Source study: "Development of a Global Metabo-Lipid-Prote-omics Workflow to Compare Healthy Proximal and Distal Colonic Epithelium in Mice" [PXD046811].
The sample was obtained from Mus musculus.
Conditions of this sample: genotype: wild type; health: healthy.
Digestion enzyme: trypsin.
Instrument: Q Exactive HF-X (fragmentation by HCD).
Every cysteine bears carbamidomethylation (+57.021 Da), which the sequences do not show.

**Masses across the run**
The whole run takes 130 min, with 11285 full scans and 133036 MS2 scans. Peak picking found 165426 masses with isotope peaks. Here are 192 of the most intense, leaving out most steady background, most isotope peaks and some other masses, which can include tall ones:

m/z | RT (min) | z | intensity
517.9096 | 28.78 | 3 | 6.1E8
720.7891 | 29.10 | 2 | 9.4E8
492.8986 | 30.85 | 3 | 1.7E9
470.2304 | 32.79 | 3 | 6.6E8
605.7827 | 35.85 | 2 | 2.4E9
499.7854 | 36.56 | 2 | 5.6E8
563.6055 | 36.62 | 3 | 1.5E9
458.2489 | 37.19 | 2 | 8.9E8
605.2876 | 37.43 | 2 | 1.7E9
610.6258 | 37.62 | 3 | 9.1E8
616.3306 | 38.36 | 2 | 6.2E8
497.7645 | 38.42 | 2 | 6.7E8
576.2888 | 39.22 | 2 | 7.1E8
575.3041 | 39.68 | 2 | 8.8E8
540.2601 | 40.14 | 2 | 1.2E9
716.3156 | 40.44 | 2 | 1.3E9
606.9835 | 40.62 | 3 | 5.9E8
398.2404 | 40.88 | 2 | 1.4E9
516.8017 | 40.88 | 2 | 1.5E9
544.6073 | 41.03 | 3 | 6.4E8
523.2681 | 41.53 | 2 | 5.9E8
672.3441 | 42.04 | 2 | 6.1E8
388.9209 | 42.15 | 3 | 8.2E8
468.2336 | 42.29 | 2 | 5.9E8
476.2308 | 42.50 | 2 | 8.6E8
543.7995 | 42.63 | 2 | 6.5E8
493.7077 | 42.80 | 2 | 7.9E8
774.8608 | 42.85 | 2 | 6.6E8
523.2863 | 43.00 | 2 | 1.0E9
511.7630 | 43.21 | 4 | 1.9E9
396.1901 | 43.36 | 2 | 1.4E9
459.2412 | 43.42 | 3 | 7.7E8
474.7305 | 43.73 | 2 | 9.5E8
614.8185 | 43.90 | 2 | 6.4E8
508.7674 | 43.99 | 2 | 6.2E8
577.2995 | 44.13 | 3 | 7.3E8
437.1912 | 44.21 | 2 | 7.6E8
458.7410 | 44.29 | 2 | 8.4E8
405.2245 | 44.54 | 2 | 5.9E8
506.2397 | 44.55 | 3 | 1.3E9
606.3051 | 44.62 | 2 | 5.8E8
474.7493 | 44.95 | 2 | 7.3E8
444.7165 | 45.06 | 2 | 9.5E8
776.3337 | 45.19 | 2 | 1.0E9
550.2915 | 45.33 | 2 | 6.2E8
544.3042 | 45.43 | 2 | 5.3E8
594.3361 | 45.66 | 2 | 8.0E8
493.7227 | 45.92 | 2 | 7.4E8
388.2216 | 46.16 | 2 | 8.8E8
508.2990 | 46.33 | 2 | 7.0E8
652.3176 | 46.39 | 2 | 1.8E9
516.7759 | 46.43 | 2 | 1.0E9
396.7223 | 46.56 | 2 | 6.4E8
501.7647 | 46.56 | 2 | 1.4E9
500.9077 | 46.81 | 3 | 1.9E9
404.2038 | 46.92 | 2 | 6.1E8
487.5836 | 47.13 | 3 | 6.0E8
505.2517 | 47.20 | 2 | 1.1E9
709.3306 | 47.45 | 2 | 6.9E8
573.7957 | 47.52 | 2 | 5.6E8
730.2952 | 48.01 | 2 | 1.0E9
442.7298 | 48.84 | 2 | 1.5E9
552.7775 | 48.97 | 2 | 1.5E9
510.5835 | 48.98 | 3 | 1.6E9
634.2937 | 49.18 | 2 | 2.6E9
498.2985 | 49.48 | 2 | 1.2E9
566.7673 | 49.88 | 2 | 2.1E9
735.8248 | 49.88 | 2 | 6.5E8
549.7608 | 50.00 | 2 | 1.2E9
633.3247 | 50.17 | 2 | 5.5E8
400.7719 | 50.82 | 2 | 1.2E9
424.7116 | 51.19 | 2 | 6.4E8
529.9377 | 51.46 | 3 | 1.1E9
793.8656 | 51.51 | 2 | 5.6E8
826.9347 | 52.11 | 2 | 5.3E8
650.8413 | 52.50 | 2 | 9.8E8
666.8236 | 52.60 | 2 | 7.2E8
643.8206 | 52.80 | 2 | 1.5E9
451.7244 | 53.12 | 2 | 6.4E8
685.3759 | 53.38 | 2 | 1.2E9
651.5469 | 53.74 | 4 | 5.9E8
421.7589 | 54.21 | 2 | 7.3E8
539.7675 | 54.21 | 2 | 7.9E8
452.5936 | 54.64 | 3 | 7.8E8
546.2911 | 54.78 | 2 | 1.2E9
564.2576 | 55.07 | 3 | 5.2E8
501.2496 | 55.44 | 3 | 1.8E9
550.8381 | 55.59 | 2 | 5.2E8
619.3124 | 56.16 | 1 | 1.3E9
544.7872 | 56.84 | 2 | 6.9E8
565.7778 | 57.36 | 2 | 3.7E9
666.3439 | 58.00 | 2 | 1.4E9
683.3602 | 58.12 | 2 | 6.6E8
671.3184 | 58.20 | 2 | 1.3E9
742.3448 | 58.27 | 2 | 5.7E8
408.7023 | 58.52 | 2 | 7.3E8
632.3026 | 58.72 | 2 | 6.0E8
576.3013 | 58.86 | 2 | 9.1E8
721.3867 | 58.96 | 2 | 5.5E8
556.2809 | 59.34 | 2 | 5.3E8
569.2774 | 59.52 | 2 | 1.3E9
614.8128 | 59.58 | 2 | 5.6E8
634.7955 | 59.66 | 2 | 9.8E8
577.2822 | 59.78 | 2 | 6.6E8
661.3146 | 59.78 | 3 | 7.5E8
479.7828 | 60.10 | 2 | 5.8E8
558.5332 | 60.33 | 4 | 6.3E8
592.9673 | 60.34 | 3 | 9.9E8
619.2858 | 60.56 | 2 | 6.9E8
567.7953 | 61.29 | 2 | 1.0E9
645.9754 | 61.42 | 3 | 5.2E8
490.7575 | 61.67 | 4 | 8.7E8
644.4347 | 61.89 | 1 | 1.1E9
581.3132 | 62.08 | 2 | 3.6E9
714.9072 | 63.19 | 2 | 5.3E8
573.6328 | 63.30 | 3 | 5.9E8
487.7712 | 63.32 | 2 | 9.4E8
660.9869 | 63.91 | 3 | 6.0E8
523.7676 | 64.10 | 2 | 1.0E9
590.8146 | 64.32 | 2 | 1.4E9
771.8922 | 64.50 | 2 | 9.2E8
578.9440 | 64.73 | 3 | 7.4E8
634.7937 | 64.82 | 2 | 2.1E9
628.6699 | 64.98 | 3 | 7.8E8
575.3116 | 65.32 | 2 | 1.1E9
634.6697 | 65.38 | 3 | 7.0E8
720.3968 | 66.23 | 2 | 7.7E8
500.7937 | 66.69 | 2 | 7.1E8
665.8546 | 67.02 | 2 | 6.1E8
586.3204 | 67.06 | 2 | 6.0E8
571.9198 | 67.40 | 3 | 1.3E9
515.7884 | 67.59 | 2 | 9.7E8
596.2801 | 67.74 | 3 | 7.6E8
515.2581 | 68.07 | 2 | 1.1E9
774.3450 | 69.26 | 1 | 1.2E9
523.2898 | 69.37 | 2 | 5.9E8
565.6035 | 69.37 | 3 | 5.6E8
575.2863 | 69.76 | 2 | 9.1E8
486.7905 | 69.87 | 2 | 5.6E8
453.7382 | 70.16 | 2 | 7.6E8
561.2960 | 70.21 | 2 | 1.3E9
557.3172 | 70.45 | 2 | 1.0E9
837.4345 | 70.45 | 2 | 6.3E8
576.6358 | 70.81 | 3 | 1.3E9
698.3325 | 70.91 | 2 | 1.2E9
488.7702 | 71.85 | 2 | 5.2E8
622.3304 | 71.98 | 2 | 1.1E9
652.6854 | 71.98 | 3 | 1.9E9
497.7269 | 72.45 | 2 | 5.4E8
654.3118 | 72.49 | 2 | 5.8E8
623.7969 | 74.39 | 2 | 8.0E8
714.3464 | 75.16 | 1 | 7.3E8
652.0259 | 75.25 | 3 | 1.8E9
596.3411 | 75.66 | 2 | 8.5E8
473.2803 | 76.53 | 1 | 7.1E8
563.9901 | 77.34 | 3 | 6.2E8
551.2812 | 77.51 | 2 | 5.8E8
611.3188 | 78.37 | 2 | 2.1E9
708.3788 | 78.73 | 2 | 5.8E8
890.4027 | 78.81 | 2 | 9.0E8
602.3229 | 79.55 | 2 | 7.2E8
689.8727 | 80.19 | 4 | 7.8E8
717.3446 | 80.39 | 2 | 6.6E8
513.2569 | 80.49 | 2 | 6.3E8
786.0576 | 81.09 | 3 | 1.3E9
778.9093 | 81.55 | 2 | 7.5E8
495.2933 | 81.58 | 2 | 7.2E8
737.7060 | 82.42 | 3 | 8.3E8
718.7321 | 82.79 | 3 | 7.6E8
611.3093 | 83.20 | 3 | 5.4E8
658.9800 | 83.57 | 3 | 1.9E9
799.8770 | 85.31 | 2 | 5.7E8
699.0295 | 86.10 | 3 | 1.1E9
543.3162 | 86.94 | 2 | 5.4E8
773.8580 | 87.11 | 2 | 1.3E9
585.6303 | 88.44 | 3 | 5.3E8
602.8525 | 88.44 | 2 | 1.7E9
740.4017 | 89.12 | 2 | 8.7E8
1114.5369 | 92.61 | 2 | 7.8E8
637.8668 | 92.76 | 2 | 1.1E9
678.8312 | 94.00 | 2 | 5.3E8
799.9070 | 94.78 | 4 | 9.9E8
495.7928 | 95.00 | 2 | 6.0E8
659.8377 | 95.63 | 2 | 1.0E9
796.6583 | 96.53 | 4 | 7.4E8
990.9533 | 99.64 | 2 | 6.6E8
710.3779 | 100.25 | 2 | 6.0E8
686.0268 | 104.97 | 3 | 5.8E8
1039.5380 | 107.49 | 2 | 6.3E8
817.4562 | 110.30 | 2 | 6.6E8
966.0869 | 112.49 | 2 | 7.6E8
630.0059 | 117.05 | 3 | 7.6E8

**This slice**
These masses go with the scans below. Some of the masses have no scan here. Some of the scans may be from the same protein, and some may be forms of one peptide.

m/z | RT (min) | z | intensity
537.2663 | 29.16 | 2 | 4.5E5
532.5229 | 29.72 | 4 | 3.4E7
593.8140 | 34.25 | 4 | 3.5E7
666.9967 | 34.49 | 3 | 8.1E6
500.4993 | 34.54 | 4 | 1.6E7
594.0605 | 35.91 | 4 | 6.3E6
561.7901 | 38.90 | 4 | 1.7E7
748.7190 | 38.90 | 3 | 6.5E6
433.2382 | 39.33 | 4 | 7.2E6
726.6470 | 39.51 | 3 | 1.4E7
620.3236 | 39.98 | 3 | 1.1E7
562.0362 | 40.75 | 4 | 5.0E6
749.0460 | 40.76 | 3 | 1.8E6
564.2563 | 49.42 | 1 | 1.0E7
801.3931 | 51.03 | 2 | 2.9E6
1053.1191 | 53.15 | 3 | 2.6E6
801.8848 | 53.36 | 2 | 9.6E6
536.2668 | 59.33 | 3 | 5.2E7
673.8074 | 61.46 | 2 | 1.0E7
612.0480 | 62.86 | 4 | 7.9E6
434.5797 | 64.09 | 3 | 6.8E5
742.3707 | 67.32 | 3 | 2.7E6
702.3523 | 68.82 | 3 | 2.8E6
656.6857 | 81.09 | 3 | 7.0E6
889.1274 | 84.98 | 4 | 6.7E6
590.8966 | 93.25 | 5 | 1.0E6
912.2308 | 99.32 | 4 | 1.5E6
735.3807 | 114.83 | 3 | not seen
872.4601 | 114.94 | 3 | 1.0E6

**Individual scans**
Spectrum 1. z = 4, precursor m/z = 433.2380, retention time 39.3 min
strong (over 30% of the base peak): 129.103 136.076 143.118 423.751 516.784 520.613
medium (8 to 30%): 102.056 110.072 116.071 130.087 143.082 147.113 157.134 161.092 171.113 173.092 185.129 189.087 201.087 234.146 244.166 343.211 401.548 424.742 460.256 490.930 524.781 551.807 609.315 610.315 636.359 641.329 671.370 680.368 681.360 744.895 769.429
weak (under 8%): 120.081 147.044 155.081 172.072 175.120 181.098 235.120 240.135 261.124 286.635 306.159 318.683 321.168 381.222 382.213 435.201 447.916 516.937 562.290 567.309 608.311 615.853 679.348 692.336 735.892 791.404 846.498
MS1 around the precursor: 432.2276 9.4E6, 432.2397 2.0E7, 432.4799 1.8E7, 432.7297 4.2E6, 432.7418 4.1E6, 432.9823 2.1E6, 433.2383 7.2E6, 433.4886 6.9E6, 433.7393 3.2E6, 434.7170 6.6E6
Peptide candidates:
* AVAEEKPHVKPYFSK (confidence 0.99)
Assignments: 147.113 -> y1; 234.146 -> y2; 641.329 -> y5; 321.168 -> y5^2+; 769.429 -> y6; 551.807 -> y9^2+; 615.853 -> y10^2+; 680.368 -> y11^2+; 744.895 -> y12^2+; 520.613 -> y13^3+; 171.113 -> b2; 129.103 -> y1-18; 130.087 -> y1-17; 671.370 -> y11-18^2+; 735.892 -> y12-18^2+; 610.315 -> b6-18; 306.159 -> b6-17^2+; 143.118 -> a2; 173.092 -> AE-28 internal; 201.087 -> AE internal; 235.120 -> PH internal; 261.124 -> PY internal; 102.056 -> imm(E); 110.072 -> imm(H); 120.081 -> imm(F); 136.076 -> imm(Y)

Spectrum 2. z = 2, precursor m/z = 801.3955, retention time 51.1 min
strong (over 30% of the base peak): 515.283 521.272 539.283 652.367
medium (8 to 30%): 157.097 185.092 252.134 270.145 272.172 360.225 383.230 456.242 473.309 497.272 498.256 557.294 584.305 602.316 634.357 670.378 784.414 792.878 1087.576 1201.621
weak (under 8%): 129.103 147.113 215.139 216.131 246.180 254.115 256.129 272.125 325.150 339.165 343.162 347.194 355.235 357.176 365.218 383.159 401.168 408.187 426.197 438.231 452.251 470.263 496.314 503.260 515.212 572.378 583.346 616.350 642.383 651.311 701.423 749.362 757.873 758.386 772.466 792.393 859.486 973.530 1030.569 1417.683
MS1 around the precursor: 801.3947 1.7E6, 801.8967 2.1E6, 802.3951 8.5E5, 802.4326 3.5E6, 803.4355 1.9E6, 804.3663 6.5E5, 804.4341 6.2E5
Peptide candidates:
* SPSENGGNSAEVLNVK (confidence 0.99)
Assignments: 147.113 -> y1; 246.180 -> y2; 360.225 -> y3; 473.309 -> y4; 572.378 -> y5; 701.423 -> y6; 772.466 -> y7; 859.486 -> y8; 973.530 -> y9; 1087.576 -> y11; 1201.621 -> y12; 1417.683 -> y14; 757.873 -> y15^2+; 185.092 -> b2; 272.125 -> b3; 401.168 -> b4; 515.212 -> b5; 129.103 -> y1-18; 749.362 -> y15-17^2+; 254.115 -> b3-18; 383.159 -> b4-18; 157.097 -> a2; 792.393 -> prec-18^2+; 792.878 -> prec-17^2+

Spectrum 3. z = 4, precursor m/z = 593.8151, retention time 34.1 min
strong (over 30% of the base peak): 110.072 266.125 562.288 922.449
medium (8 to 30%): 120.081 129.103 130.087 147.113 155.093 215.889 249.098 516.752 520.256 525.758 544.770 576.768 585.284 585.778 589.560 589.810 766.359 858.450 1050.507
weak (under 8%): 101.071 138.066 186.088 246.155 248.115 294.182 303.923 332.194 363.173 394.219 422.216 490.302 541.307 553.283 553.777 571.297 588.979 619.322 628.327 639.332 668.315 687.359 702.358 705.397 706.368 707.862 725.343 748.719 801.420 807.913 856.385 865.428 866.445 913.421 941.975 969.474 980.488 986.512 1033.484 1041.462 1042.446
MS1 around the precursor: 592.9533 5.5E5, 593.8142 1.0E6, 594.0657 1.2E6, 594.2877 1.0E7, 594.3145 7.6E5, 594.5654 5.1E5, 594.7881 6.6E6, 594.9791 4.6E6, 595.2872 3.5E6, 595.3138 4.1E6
Peptide candidates:
* KGQVGATGNEKRPESQGSAPVFK (confidence 0.90)
Assignments: 147.113 -> y1; 294.182 -> y2; 490.302 -> y4; 705.397 -> y7; 980.488 -> y19^2+; 748.719 -> y22^3+; 541.307 -> b6; 941.975 -> b19^2+; 628.327 -> b19^3+; 129.103 -> y1-18; 130.087 -> y1-17; 516.752 -> y10-17^2+; 589.560 -> prec-17^4+; 101.071 -> imm(Q); 120.081 -> imm(F); 589.810 -> prec-17^4+ M+1

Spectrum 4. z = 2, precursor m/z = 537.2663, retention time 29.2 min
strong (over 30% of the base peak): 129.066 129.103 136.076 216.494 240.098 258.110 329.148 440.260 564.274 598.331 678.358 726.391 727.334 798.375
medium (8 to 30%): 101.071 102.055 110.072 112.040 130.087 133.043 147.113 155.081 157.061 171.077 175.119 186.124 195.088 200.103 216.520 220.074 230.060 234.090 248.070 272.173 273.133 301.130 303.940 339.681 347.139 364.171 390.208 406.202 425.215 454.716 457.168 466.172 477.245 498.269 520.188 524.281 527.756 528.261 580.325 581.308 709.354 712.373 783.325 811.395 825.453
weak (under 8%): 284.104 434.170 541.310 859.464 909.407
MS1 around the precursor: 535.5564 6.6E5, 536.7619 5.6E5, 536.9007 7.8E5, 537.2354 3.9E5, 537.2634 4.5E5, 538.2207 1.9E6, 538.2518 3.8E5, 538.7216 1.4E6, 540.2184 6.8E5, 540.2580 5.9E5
Peptide candidates:
* CSVQGTPAPR picked at isotope +1 (confidence 0.99)
Assignments: 175.119 -> y1; 272.173 -> y2; 440.260 -> y4; 541.310 -> y5; 598.331 -> y6; 726.391 -> y7; 825.453 -> y8; 248.070 -> b2; 347.139 -> b3; 524.281 -> y5-17; 580.325 -> y6-18; 581.308 -> y6-17; 230.060 -> b2-18; 133.043 -> a1; 220.074 -> a2; 527.756 -> prec-18^2+; 101.071 -> imm(Q); 528.261 -> prec-18^2+ M+1

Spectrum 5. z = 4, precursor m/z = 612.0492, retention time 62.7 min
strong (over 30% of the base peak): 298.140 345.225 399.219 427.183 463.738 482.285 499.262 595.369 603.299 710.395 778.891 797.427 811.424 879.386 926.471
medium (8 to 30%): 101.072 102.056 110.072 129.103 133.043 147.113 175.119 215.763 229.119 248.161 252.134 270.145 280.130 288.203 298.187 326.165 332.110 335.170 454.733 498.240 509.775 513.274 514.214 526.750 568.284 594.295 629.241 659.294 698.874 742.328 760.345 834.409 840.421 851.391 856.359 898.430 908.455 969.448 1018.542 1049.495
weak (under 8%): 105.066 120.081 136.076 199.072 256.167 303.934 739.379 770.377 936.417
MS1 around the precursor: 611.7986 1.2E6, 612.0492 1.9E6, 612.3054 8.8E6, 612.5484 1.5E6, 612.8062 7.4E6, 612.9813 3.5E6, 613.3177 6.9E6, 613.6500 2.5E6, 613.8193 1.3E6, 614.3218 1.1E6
Peptide candidates:
* NRLDCTQCLQHPWLMKDTK picked at isotope +1 (confidence 0.90)
Assignments: 147.113 -> y1; 248.161 -> y2; 1018.542 -> y8; 509.775 -> y8^2+; 698.874 -> y11^2+; 778.891 -> y12^2+; 499.262 -> b4; 659.294 -> b5; 760.345 -> b6; 129.103 -> y1-18; 770.377 -> y12-17^2+; 834.409 -> y13-17^2+; 742.328 -> b6-18; 101.072 -> imm(Q); 110.072 -> imm(H); 133.043 -> imm(C(cam))

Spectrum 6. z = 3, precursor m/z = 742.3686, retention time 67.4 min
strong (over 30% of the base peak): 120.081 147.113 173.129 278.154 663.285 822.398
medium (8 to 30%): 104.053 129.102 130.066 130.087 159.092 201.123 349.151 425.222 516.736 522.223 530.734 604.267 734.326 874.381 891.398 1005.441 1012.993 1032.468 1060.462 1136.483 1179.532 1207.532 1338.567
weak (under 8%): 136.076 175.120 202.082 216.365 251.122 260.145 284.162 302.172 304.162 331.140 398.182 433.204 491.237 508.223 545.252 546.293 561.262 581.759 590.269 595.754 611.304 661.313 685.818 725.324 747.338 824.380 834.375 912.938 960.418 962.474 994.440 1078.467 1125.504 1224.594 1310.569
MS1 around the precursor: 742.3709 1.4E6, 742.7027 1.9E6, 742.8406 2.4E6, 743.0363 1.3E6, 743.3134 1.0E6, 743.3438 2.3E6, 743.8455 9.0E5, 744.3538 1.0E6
Peptide candidates:
* TVTVNTEQKVSDVYDIEER (confidence 0.99)
Assignments: 175.120 -> y1; 304.162 -> y2; 433.204 -> y3; 546.293 -> y4; 661.313 -> y5; 824.380 -> y6; 1125.504 -> y9; 1224.594 -> y10; 912.938 -> y15^2+; 962.474 -> y16^2+; 1012.993 -> y17^2+; 201.123 -> b2; 302.172 -> b3; 284.162 -> b3-18; 173.129 -> a2; 136.076 -> imm(Y)

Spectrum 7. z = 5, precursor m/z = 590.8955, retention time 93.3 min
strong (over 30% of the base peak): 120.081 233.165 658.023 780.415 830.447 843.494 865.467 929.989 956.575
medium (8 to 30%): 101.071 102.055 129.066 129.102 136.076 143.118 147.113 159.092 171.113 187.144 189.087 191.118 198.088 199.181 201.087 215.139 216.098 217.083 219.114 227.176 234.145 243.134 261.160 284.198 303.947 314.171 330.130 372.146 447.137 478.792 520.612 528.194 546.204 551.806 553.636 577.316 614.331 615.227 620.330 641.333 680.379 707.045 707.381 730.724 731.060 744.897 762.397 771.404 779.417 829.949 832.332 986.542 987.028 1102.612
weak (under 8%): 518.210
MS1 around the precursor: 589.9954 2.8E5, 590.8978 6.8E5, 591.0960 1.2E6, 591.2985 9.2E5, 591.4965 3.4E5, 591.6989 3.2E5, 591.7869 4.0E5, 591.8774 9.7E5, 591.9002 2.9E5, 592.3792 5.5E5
Compared with scan 1, this peptide measures about 1220.52 Da heavier. Shared peaks include that scan's y1, y2, y5, y9^2+, y11^2+, y12^2+ and y13^3+.
Peptide candidates:
* SEDDVSQAFLEAVAEEKPHVKPYFSK (confidence 0.99)
Assignments: 147.113 -> y1; 234.145 -> y2; 641.333 -> y5; 1102.612 -> y9; 551.806 -> y9^2+; 680.379 -> y11^2+; 744.897 -> y12^2+; 780.415 -> y13^2+; 520.612 -> y13^3+; 829.949 -> y14^2+; 553.636 -> y14^3+; 865.467 -> y15^2+; 577.316 -> y15^3+; 929.989 -> y16^2+; 620.330 -> y16^3+; 658.023 -> y17^3+; 707.045 -> y18^3+; 730.724 -> y19^3+; 217.083 -> b2; 447.137 -> b4; 546.204 -> b5; 832.332 -> b8; 129.102 -> y1-18; 771.404 -> y13-18^2+; 528.194 -> b5-18; 615.227 -> b6-18; 189.087 -> a2; 518.210 -> a5; 143.118 -> AV-28 internal; 171.113 -> AV internal; 191.118 -> AF-28 internal; 198.088 -> SQ-18 internal; 201.087 -> EA internal; 215.139 -> LE-28 internal; 216.098 -> SQ internal; 219.114 -> AF internal; 233.165 -> FL-28 internal; 243.134 -> LE internal; 261.160 -> FL internal; 314.171 -> LEA internal; 330.130 -> DDV internal; 101.071 -> imm(Q); 102.055 -> imm(E); 120.081 -> imm(F); 136.076 -> imm(Y); 707.381 -> y18^3+ M+1; 731.060 -> y19^3+ M+1; 830.447 -> y14^2+ M+1

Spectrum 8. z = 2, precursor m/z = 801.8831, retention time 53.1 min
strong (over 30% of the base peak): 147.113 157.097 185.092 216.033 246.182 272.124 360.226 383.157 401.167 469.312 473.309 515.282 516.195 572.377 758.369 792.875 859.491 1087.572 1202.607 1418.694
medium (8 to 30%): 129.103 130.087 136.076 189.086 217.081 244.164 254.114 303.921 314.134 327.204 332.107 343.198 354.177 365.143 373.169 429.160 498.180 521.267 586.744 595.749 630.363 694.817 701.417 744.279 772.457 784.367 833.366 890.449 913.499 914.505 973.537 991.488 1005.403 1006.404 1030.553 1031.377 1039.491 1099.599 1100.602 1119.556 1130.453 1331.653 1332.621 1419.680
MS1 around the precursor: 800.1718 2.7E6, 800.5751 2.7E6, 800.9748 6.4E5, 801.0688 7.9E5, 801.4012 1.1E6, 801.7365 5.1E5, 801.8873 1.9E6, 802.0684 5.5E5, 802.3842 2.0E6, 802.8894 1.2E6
Against scan 2, this peptide measures about 0.98 Da heavier. The peaks in common include scan 2's y3, y4, y5, y6, y7, y8, y9 and y11. Moved by the same mass, divided by the ion's charge: scan 2's b5 to 516.195, y12 to 1202.607, y15^2+ to 758.369.
Peptide candidates:
* SPSEN[Deamidated]GGNSAEVLNVK (confidence 0.99)
Assignments: 147.113 -> y1; 246.182 -> y2; 360.226 -> y3; 473.309 -> y4; 572.377 -> y5; 701.417 -> y6; 772.457 -> y7; 859.491 -> y8; 973.537 -> y9; 1030.553 -> y10; 1087.572 -> y11; 1202.607 -> y12; 1331.653 -> y13; 758.369 -> y15^2+; 185.092 -> b2; 272.124 -> b3; 401.167 -> b4; 516.195 -> b5; 744.279 -> b8; 1130.453 -> b12; 129.103 -> y1-18; 130.087 -> y1-17; 343.198 -> y3-17; 254.114 -> b3-18; 383.157 -> b4-18; 498.180 -> b5-18; 157.097 -> a2; 792.875 -> prec-18^2+; 189.086 -> SE-28 internal; 217.081 -> SE internal; 314.134 -> PSE internal; 327.204 -> VLN internal; 332.107 -> SEN[Deamidated] internal; 429.160 -> PSEN[Deamidated] internal

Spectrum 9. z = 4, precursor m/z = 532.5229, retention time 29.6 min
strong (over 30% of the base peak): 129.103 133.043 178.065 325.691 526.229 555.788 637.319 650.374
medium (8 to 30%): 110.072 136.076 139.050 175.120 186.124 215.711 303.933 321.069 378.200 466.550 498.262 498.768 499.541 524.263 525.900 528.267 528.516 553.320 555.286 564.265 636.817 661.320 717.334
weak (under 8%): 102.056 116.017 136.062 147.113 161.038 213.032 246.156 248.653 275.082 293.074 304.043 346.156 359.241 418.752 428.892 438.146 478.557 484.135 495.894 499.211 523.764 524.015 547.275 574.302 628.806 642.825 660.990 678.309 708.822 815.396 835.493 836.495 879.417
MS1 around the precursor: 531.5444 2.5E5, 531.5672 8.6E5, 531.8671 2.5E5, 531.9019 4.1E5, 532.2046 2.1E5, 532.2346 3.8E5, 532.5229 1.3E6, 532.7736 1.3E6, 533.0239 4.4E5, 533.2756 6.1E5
Peptide candidates:
* KQIQESEHIKVENGESGSK (confidence 0.90)
Assignments: 147.113 -> y1; 378.200 -> y4; 564.265 -> y6; 678.309 -> y7; 574.302 -> y11^2+; 642.825 -> y12^2+; 428.892 -> y12^3+; 815.396 -> y15^2+; 879.417 -> y16^2+; 547.275 -> b9^2+; 660.990 -> b18^3+; 129.103 -> y1-18; 528.267 -> prec-17^4+; 102.056 -> imm(E); 110.072 -> imm(H); 528.516 -> prec-17^4+ M+1; 661.320 -> b18^3+ M+1

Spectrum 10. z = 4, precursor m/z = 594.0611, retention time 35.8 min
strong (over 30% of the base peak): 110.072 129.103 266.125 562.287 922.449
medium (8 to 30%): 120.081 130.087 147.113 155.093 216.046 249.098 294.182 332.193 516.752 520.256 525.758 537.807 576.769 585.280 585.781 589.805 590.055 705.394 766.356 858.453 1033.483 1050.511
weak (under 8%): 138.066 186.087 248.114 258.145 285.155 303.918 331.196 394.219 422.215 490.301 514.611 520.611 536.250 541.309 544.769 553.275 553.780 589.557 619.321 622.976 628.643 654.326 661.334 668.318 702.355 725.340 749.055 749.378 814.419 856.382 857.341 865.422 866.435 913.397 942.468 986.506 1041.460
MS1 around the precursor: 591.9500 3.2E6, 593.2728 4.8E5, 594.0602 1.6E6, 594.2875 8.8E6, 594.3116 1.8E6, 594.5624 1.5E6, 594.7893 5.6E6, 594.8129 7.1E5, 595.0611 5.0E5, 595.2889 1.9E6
Against scan 3, this peptide measures about 0.98 Da heavier. Recurring here: that scan's b6, y1, y2, y4 and y7. Shifted by that mass, divided by the ion's charge: that scan's b19^2+ to 942.468, b19^3+ to 628.643, y22^3+ to 749.055.
Peptide candidates:
* KGQVGATGN[Deamidated]EKRPESQGSAPVFK (confidence 0.75)
* KGQVGATGNEKRPESQ[Deamidated]GSAPVFK (confidence 0.15)
The fragments leave the site open.
Assignments, assuming the first: 147.113 -> y1; 294.182 -> y2; 490.301 -> y4; 705.394 -> y7; 520.611 -> y14^3+; 866.435 -> y16^2+; 654.326 -> y19^3+; 749.055 -> y22^3+; 541.309 -> b6; 942.468 -> b19^2+; 628.643 -> b19^3+; 129.103 -> y1-18; 130.087 -> y1-17; 516.752 -> y10-17^2+; 589.557 -> prec-18^4+; 589.805 -> prec-17^4+; 120.081 -> imm(F); 590.055 -> prec-17^4+ M+1

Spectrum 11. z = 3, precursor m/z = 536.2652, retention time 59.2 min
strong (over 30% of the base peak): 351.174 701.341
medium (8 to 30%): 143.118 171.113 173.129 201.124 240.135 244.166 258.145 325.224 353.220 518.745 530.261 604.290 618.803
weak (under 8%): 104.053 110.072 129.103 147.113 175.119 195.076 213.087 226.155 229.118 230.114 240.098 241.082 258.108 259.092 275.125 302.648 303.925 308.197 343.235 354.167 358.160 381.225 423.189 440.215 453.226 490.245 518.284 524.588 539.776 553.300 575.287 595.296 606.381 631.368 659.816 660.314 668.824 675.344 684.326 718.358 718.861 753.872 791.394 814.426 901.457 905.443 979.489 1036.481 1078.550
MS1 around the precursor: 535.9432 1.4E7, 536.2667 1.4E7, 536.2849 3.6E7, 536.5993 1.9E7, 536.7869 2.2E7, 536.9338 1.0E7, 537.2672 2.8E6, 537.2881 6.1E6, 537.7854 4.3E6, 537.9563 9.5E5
Peptide candidates:
* QEISIMNCLHHPK (confidence 0.99)
Assignments: 147.113 -> y1; 244.166 -> y2; 381.225 -> y3; 518.284 -> y4; 631.368 -> y5; 791.394 -> y6; 905.443 -> y7; 453.226 -> y7^2+; 1036.481 -> y8; 518.745 -> y8^2+; 575.287 -> y9^2+; 618.803 -> y10^2+; 675.344 -> y11^2+; 258.108 -> b2; 129.103 -> y1-18; 226.155 -> y2-18; 240.098 -> b2-18; 241.082 -> b2-17; 354.167 -> b3-17; 440.215 -> b4-18; 553.300 -> b5-18; 230.114 -> a2; 530.261 -> prec-18^3+; 104.053 -> imm(M); 110.072 -> imm(H)
Likely interfering peptide: GLSLPPACTR (2+), giving 171.113 -> b2; 175.119 -> y1; 258.145 -> b3; 604.290 -> y5; 701.341 -> y6; 814.426 -> y7; 901.457 -> y8

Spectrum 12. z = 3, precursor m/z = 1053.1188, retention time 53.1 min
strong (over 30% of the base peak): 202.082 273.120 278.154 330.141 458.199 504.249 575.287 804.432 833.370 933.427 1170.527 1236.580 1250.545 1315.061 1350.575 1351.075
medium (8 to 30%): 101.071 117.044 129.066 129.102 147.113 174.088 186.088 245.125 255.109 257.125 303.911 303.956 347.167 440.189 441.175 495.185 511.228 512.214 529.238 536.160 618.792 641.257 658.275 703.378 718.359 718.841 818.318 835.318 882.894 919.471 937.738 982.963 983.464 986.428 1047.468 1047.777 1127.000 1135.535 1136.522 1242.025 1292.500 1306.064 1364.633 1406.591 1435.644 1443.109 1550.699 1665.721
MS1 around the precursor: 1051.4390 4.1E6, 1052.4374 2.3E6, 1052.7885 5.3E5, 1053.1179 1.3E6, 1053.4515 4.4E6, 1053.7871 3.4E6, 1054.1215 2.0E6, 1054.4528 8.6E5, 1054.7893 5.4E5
Peptide candidates:
* NSAGQAECSCQVTVDDAQTSEN[Deamidated]TKAPEMK (confidence 0.98)
Assignments: 147.113 -> y1; 278.154 -> y2; 504.249 -> y4; 575.287 -> y5; 703.378 -> y6; 804.432 -> y7; 1135.535 -> y10; 1236.580 -> y11; 618.792 -> y11^2+; 1364.633 -> y12; 1550.699 -> y14; 1665.721 -> y15; 833.370 -> y15^2+; 882.894 -> y16^2+; 933.427 -> y17^2+; 982.963 -> y18^2+; 1127.000 -> y20^2+; 1170.527 -> y21^2+; 1250.545 -> y22^2+; 1315.061 -> y23^2+; 1350.575 -> y24^2+; 1443.109 -> y26^2+; 202.082 -> b2; 273.120 -> b3; 330.141 -> b4; 458.199 -> b5; 529.238 -> b6; 658.275 -> b7; 818.318 -> b8; 1292.500 -> b12; 129.102 -> y1-18; 1242.025 -> y22-17^2+; 1306.064 -> y23-18^2+; 255.109 -> b3-18; 440.189 -> b5-18; 441.175 -> b5-17; 511.228 -> b6-18; 512.214 -> b6-17; 641.257 -> b7-17; 174.088 -> a2; 245.125 -> a3; 129.066 -> AG internal; 186.088 -> GQ internal; 257.125 -> AGQ internal; 536.160 -> CSCQ internal; 101.071 -> imm(Q); 983.464 -> y18^2+ M+1; 1351.075 -> y24^2+ M+1

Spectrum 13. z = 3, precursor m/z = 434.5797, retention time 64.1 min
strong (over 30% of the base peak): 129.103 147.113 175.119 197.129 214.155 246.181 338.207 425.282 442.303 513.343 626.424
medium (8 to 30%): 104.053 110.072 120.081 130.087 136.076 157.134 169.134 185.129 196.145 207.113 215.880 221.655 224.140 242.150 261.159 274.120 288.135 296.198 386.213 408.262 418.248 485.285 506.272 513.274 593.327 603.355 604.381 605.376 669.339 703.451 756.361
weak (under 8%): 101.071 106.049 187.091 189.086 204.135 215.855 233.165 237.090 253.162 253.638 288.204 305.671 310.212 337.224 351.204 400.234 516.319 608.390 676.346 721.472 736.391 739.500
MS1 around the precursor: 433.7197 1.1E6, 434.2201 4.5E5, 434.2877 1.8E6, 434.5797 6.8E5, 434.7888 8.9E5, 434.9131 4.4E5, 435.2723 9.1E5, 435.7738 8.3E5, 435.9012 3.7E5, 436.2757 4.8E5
Peptide candidates:
* VRAGEPVELFGK (confidence 0.90)
Assignments: 147.113 -> y1; 204.135 -> y2; 351.204 -> y3; 593.327 -> y5; 513.274 -> b5; 305.671 -> b6^2+; 129.103 -> y1-18; 130.087 -> y1-17; 485.285 -> a5; 120.081 -> imm(F)

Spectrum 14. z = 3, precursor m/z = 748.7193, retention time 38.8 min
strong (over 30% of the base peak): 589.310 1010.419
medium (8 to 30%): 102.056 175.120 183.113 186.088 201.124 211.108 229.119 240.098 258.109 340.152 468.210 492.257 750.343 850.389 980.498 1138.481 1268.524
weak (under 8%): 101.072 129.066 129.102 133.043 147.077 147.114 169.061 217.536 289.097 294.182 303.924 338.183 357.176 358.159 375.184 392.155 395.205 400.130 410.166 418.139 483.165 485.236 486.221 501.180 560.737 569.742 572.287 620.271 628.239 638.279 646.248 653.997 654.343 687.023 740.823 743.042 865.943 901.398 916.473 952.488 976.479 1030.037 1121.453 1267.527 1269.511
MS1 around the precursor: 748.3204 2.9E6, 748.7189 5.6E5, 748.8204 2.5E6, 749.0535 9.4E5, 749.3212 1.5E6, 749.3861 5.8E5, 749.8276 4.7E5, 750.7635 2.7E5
Against scan 3, this peptide measures about 128.10 Da lighter. Recurring here: that scan's y1, y2 and y19^2+.
Peptide candidates:
* GQVGATGNEKRPESQGSAPVFK (confidence 0.90)
Assignments: 147.114 -> y1; 294.182 -> y2; 865.943 -> y16^2+; 916.473 -> y17^2+; 980.498 -> y19^2+; 1030.037 -> y20^2+; 687.023 -> y20^3+; 186.088 -> b2; 129.102 -> y1-18; 169.061 -> b2-17; 395.205 -> b5-18; 589.310 -> b12-18^2+; 743.042 -> prec-17^3+; 101.072 -> imm(Q); 102.056 -> imm(E)
Likely interfering peptide: EVEQCTCPPGYR (2+), giving 175.120 -> y1; 229.119 -> b2; 338.183 -> y2; 358.159 -> b3; 486.221 -> b4; 492.257 -> y4; 646.248 -> b5; 850.389 -> y7; 1010.419 -> y8; 1138.481 -> y9; 1267.527 -> y10

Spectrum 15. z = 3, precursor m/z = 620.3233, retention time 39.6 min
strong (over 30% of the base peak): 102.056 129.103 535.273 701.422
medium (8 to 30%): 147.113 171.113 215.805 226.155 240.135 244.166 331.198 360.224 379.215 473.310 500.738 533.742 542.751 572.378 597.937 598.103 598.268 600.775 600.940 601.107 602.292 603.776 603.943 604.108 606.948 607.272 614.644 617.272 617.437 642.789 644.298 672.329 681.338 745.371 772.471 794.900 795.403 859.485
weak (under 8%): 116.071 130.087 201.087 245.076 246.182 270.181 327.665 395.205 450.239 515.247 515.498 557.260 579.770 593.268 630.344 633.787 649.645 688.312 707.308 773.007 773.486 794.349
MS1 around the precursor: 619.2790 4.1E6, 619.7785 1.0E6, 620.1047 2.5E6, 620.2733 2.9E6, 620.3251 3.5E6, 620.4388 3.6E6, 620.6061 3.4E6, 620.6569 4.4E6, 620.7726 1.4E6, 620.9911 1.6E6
Relative to scan 8, this peptide measures about 256.20 Da heavier. Recurring here: that scan's y1, y2, y3, y4, y5, y6 and y8.
Peptide candidates:
* KKSPSEN[Deamidated]GGNSAEVLNVK (confidence 0.75)
* KKSPSENGGN[Deamidated]SAEVLNVK (confidence 0.15)
The fragments leave the site open.
Assignments, assuming the first: 147.113 -> y1; 246.182 -> y2; 360.224 -> y3; 473.310 -> y4; 572.378 -> y5; 701.422 -> y6; 859.485 -> y8; 129.103 -> b2^2+; 500.738 -> b10^2+; 579.770 -> b12^2+; 644.298 -> b13^2+; 130.087 -> y1-17; 614.644 -> prec-17^3+; 102.056 -> imm(E)

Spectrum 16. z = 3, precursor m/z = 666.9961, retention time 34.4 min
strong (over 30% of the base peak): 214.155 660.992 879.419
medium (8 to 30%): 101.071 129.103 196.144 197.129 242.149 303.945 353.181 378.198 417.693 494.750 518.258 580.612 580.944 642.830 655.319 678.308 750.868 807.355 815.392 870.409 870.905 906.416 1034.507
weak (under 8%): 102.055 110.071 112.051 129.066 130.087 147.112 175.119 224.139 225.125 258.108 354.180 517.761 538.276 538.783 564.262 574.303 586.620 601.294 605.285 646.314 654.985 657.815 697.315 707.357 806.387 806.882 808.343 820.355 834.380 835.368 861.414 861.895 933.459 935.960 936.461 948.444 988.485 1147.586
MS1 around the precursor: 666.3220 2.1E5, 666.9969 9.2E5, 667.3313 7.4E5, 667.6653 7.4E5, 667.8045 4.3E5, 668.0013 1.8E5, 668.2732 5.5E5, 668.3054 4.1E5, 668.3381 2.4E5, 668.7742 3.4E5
Compared with scan 9, the neutral mass is about 128.10 Da lighter. The peaks in common include scan 9's y1, y4, y6, y7, y11^2+, y12^2+, y15^2+ and y16^2+.
Peptide candidates:
* QIQESEHIKVENGESGSK (confidence 0.99)
Assignments: 147.112 -> y1; 378.198 -> y4; 564.262 -> y6; 678.308 -> y7; 807.355 -> y8; 906.416 -> y9; 1034.507 -> y10; 517.761 -> y10^2+; 1147.586 -> y11; 574.303 -> y11^2+; 642.830 -> y12^2+; 707.357 -> y13^2+; 750.868 -> y14^2+; 815.392 -> y15^2+; 879.419 -> y16^2+; 935.960 -> y17^2+; 242.149 -> b2; 129.103 -> y1-18; 130.087 -> y1-17; 806.387 -> y15-18^2+; 806.882 -> y15-17^2+; 870.409 -> y16-18^2+; 870.905 -> y16-17^2+; 224.139 -> b2-18; 225.125 -> b2-17; 353.181 -> b3-17; 697.315 -> b6-18; 834.380 -> b7-18; 835.368 -> b7-17; 417.693 -> b7-18^2+; 948.444 -> b8-17; 538.276 -> b9-18^2+; 101.071 -> a1; 214.155 -> a2; 660.992 -> prec-18^3+; 258.108 -> QE internal; 102.055 -> imm(E); 110.071 -> imm(H); 518.258 -> y10^2+ M+1; 538.783 -> b9-18^2+ M+1; 936.461 -> y17^2+ M+1

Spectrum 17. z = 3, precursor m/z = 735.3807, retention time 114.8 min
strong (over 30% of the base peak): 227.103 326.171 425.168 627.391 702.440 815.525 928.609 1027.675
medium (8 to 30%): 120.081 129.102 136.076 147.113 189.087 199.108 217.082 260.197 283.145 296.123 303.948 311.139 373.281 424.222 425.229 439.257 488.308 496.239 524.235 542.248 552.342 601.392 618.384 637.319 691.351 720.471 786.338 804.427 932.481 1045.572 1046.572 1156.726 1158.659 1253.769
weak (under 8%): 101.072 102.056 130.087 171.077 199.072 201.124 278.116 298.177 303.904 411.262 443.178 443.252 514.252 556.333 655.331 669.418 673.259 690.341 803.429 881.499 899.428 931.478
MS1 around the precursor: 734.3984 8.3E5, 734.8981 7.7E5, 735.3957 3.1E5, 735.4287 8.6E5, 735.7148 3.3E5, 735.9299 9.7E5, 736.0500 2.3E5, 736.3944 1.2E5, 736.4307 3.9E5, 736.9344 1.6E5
Peptide candidates:
* DSGHFELLQNEDVFTLVLK (confidence 0.90)
Assignments: 147.113 -> y1; 260.197 -> y2; 720.471 -> y6; 673.259 -> b6; 786.338 -> b7; 899.428 -> b8; 514.252 -> b9^2+; 129.102 -> y1-18; 130.087 -> y1-17; 1046.572 -> y9-17; 101.072 -> imm(Q); 102.056 -> imm(E); 120.081 -> imm(F)
Likely interfering peptide: ESPEVLLTLDILK (2+), giving 217.082 -> b2; 373.281 -> y3; 443.178 -> b4; 488.308 -> y4; 542.248 -> b5; 601.392 -> y5; 655.331 -> b6; 702.440 -> y6; 815.525 -> y7; 928.609 -> y8; 1027.675 -> y9; 1156.726 -> y10; 1253.769 -> y11

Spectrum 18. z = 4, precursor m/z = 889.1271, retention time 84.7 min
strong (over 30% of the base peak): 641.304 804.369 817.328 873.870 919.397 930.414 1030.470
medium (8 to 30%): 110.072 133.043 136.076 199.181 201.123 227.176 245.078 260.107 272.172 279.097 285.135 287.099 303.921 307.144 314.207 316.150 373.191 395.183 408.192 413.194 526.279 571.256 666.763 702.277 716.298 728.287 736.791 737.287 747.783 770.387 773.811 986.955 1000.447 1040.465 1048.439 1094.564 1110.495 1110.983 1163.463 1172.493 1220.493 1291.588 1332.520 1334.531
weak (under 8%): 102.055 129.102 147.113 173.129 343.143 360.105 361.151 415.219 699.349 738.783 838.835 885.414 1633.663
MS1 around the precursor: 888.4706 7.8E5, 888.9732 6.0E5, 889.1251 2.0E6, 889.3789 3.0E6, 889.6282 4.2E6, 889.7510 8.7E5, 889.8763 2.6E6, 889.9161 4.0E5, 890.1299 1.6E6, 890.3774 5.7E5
Peptide candidates:
* HFQIDYDEDGNCSLIISDVCGDDDAKYTCK (confidence 0.99)
Assignments: 147.113 -> y1; 307.144 -> y2; 408.192 -> y3; 571.256 -> y4; 699.349 -> y5; 770.387 -> y6; 885.414 -> y7; 1000.447 -> y8; 1172.493 -> y10; 1332.520 -> y11; 666.763 -> y11^2+; 716.298 -> y12^2+; 773.811 -> y13^2+; 1633.663 -> y14; 817.328 -> y14^2+; 873.870 -> y15^2+; 930.414 -> y16^2+; 986.955 -> y17^2+; 1030.470 -> y18^2+; 1110.495 -> y19^2+; 285.135 -> b2; 413.194 -> b3; 526.279 -> b4; 641.304 -> b5; 804.369 -> b6; 919.397 -> b7; 1048.439 -> b8; 1163.463 -> b9; 1220.493 -> b10; 1334.531 -> b11; 747.783 -> b12^2+; 129.102 -> y1-18; 395.183 -> b3-18; 738.783 -> b12-18^2+; 838.835 -> b14-18^2+; 173.129 -> SL-28 internal; 199.181 -> LI-28 internal; 201.123 -> SL internal; 227.176 -> LI internal; 245.078 -> DE internal; 260.107 -> VC internal; 279.097 -> DY internal; 287.099 -> DGN internal; 314.207 -> SLI internal; 316.150 -> ISD internal; 343.143 -> CSL-18 internal; 360.105 -> DED internal; 361.151 -> CSL internal; 415.219 -> ISDV internal; 102.055 -> imm(E); 110.072 -> imm(H); 133.043 -> imm(C(cam)); 136.076 -> imm(Y)

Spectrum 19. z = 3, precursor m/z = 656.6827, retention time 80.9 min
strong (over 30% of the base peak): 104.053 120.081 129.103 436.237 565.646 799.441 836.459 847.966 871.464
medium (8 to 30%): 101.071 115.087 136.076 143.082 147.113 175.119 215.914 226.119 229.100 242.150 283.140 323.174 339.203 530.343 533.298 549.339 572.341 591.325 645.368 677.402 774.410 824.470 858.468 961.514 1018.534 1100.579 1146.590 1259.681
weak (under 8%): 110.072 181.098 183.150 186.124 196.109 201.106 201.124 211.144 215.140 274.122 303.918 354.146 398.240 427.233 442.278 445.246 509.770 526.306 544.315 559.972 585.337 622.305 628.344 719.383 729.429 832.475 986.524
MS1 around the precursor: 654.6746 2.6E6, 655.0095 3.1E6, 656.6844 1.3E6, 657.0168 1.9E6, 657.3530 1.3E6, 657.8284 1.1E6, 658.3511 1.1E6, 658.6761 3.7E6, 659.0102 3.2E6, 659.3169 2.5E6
Peptide candidates:
* AAMPPQIIQFPEDQKVR (confidence 0.99)
Assignments: 175.119 -> y1; 530.343 -> y4; 645.368 -> y5; 774.410 -> y6; 871.464 -> y7; 436.237 -> y7^2+; 1018.534 -> y8; 509.770 -> y8^2+; 1146.590 -> y9; 1259.681 -> y10; 799.441 -> y13^2+; 847.966 -> y14^2+; 565.646 -> y14^3+; 143.082 -> b2; 274.122 -> b3; 628.344 -> y5-17; 427.233 -> y7-18^2+; 115.087 -> a2; 201.106 -> MP-28 internal; 226.119 -> PQ internal; 229.100 -> MP internal; 242.150 -> QI internal; 323.174 -> PPQ internal; 339.203 -> PQI internal; 549.339 -> PPQII internal; 677.402 -> PPQIIQ internal; 101.071 -> imm(Q); 104.053 -> imm(M); 120.081 -> imm(F)

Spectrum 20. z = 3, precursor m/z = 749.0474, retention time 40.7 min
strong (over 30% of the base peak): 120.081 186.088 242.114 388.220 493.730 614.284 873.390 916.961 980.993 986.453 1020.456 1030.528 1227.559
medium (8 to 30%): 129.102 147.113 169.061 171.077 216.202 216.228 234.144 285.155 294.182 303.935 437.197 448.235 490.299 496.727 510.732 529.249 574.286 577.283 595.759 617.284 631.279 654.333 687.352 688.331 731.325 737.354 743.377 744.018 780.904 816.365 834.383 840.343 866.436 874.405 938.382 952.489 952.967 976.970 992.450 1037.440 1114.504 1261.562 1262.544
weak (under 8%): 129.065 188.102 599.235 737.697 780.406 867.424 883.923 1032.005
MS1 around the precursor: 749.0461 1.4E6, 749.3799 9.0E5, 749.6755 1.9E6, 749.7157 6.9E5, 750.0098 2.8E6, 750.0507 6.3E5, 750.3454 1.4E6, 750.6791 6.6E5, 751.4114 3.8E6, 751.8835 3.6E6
Peptide candidates:
* GQVGATGNEKRPESQ[Deamidated]GSAPVFK (confidence 0.45)
* GQVGATGN[Deamidated]EKRPESQGSAPVFK (confidence 0.40)
The fragments leave the site open.
Assignments, assuming the first: 147.113 -> y1; 294.182 -> y2; 490.299 -> y4; 574.286 -> y11^2+; 780.904 -> y14^2+; 866.436 -> y16^2+; 916.961 -> y17^2+; 952.489 -> y18^2+; 980.993 -> y19^2+; 654.333 -> y19^3+; 1030.528 -> y20^2+; 687.352 -> y20^3+; 186.088 -> b2; 285.155 -> b3; 129.102 -> y1-18; 169.061 -> b2-17; 834.383 -> b17-17^2+; 743.377 -> prec-17^3+; 120.081 -> imm(F)

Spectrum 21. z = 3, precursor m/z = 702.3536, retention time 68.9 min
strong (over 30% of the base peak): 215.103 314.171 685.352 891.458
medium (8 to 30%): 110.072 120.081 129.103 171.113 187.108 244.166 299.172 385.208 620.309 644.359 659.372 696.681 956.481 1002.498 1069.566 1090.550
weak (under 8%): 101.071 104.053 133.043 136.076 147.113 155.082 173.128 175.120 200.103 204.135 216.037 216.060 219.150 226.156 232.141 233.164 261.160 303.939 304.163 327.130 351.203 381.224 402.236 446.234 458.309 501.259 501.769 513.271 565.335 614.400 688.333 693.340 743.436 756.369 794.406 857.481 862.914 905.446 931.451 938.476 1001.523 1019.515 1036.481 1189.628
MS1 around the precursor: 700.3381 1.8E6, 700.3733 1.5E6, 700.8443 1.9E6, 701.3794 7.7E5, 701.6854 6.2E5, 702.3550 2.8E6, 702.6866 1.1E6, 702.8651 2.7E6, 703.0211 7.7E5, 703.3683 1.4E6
Against scan 11, the neutral mass is about 498.27 Da heavier. The peaks in common include that scan's y1, y2, y3, y7 and y8. Moved by the same mass: that scan's b2 to 756.369 (b6 here).
Peptide candidates:
* DNIRQEISIMNCLHHPK (confidence 0.99)
Assignments: 147.113 -> y1; 244.166 -> y2; 381.224 -> y3; 905.446 -> y7; 1036.481 -> y8; 756.369 -> b6; 956.481 -> b8; 1069.566 -> b9; 862.914 -> b14^2+; 931.451 -> b15^2+; 129.103 -> y1-18; 226.156 -> y2-18; 501.259 -> y4-17; 696.681 -> prec-17^3+; 101.071 -> imm(Q); 104.053 -> imm(M); 110.072 -> imm(H); 133.043 -> imm(C(cam))

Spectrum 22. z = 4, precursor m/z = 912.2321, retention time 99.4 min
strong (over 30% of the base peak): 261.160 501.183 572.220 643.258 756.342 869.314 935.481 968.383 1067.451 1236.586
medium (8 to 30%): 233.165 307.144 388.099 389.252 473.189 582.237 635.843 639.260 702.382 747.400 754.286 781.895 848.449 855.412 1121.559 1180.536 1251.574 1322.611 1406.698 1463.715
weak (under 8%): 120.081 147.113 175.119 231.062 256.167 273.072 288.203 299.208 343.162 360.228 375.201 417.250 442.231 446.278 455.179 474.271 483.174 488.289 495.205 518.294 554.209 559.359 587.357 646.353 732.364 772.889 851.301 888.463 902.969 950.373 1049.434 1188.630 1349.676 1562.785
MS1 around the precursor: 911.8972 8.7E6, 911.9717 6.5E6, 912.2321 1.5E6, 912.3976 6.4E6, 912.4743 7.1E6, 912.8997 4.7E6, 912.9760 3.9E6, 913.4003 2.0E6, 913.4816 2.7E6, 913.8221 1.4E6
Peptide candidates:
* LQDVHVAEGEKLLLQCQVISDPPATVTWSLNGK (confidence 0.45)
Assignments: 147.113 -> y1; 518.294 -> y5; 635.843 -> y12^2+; 1188.630 -> b21^2+
Likely interfering peptide: LFVGGLDWSTTQETLR (2+), giving 175.119 -> y1; 261.160 -> b2; 288.203 -> y2; 360.228 -> b3; 389.252 -> y3; 417.250 -> b4; 474.271 -> b5; 587.357 -> b6; 646.353 -> y5; 702.382 -> b7; 747.400 -> y6; 848.449 -> y7; 888.463 -> b8; 935.481 -> y8; 1121.559 -> y9; 1236.586 -> y10; 1349.676 -> y11; 1406.698 -> y12; 1463.715 -> y13; 1562.785 -> y14

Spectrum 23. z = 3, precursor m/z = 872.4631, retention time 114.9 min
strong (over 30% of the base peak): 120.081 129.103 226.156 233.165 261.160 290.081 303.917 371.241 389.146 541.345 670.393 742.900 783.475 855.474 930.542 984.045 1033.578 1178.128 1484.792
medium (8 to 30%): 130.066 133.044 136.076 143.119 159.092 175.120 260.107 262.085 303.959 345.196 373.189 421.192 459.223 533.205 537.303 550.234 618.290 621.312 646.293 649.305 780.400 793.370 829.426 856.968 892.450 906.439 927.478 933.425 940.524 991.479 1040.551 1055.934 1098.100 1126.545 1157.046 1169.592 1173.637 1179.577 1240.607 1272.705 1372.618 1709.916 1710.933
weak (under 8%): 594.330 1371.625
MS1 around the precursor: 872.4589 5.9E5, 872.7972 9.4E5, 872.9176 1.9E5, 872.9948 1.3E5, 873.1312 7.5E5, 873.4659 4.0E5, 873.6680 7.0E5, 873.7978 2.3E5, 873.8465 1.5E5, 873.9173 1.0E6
Peptide candidates:
* FICEVSGIPKPDVGWFLEGIPVR (confidence 0.99)
Assignments: 175.120 -> y1; 371.241 -> y3; 541.345 -> y5; 670.393 -> y6; 783.475 -> y7; 930.542 -> y8; 1173.637 -> y10; 1272.705 -> y11; 1484.792 -> y13; 742.900 -> y13^2+; 855.474 -> y15^2+; 940.524 -> y17^2+; 984.045 -> y18^2+; 1033.578 -> y19^2+; 1098.100 -> y20^2+; 261.160 -> b2; 421.192 -> b3; 550.234 -> b4; 649.305 -> b5; 906.439 -> b8; 1169.592 -> y21-17^2+; 233.165 -> a2; 621.312 -> a5; 226.156 -> PK internal; 262.085 -> CE-28 internal; 290.081 -> CE internal; 537.303 -> PKPDV internal; 594.330 -> PKPDVG internal; 120.081 -> imm(F); 133.044 -> imm(C(cam)); 159.092 -> imm(W)

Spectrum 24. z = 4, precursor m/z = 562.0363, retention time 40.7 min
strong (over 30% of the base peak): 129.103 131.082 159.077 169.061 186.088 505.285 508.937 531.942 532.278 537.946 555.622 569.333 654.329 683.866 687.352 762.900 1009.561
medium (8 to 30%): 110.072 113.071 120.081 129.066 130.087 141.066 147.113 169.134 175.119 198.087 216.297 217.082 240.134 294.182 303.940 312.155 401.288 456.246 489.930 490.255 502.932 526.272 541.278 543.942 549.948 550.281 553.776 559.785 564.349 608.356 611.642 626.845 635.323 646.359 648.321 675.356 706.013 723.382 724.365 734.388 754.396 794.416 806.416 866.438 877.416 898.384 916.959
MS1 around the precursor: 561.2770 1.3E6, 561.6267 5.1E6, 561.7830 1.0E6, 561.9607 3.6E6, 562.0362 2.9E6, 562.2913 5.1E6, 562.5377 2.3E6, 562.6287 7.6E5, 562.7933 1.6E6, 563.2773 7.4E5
Relative to scan 14, this peptide measures about 0.98 Da heavier. Recurring here: scan 14's b2, y1 and y2. Moved by the same mass, divided by the ion's charge: that scan's y16^2+ to 866.438, y17^2+ to 916.959, y20^3+ to 687.352.
Peptide candidates:
* GQVGATGN[Deamidated]EKRPESQGSAPVFK (confidence 0.75)
Assignments: 147.113 -> y1; 294.182 -> y2; 866.438 -> y16^2+; 916.959 -> y17^2+; 611.642 -> y17^3+; 635.323 -> y18^3+; 654.329 -> y19^3+; 687.352 -> y20^3+; 186.088 -> b2; 550.281 -> b11^2+; 129.103 -> y1-18; 130.087 -> y1-17; 169.061 -> b2-17; 541.278 -> b11-18^2+; 120.081 -> imm(F)

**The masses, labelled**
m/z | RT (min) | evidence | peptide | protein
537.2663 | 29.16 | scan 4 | CSVQGTPAPR picked at isotope +1 | Mylk
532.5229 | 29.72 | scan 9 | KQIQESEHIKVENGESGSK | Mylk
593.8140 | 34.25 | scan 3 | KGQVGATGNEKRPESQGSAPVFK | Mylk
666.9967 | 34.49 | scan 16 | QIQESEHIKVENGESGSK | Mylk
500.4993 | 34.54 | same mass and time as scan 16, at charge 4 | QIQESEHIKVENGESGSK | Mylk
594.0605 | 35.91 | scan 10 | KGQVGATGN[Deamidated]EKRPESQGSAPVFK (site uncertain) | Mylk
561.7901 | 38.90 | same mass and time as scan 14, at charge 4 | GQVGATGNEKRPESQGSAPVFK | Mylk
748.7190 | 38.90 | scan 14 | GQVGATGNEKRPESQGSAPVFK | Mylk
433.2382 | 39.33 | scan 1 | AVAEEKPHVKPYFSK | Mylk
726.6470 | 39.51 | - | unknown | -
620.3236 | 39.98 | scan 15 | KKSPSEN[Deamidated]GGNSAEVLNVK (site uncertain) | Mylk
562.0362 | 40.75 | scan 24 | GQVGATGN[Deamidated]EKRPESQGSAPVFK (uncertain) | Mylk, if the peptide is right
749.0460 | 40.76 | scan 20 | GQVGATGNEKRPESQ[Deamidated]GSAPVFK (site uncertain) | Mylk
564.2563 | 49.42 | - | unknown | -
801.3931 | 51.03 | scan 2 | SPSENGGNSAEVLNVK | Mylk
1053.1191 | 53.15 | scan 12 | NSAGQAECSCQVTVDDAQTSEN[Deamidated]TKAPEMK | Mylk
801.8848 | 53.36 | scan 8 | SPSEN[Deamidated]GGNSAEVLNVK | Mylk
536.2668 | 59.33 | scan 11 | QEISIMNCLHHPK | Mylk
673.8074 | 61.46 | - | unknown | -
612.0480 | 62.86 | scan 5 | NRLDCTQCLQHPWLMKDTK picked at isotope +1 | Mylk
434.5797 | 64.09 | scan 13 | VRAGEPVELFGK | Mylk
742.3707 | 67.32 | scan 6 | TVTVNTEQKVSDVYDIEER | Mylk
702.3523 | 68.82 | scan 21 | DNIRQEISIMNCLHHPK | Mylk
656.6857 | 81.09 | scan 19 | AAMPPQIIQFPEDQKVR | Mylk
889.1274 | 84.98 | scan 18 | HFQIDYDEDGNCSLIISDVCGDDDAKYTCK | Mylk
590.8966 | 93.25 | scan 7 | SEDDVSQAFLEAVAEEKPHVKPYFSK | Mylk
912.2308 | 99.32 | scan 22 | LQDVHVAEGEKLLLQCQVISDPPATVTWSLNGK (only a guess) | Mylk, if the peptide is right
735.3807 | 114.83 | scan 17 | DSGHFELLQNEDVFTLVLK | Mylk
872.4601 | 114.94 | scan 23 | FICEVSGIPKPDVGWFLEGIPVR | Mylk

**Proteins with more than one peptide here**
- Scans 1, 2, 3, 4, 5, 6, 7, 8, 9, 10, 11, 12, 13, 14, 15, 16, 17, 18, 19, 20, 21 and 23: 19 peptides of Myosin light chain kinase, smooth muscle (Mylk, Q6PDN3). These scans cover residues 421-443, 523-532, 752-770, 976-993, 1101-1123, 1196-1224, 1256-1282, 1298-1316, 1473-1491, 1526-1542, 1728-1746, 1810-1835 and 1876-1905 of its 1941 residues. Scans 22 and 24 may belong here too.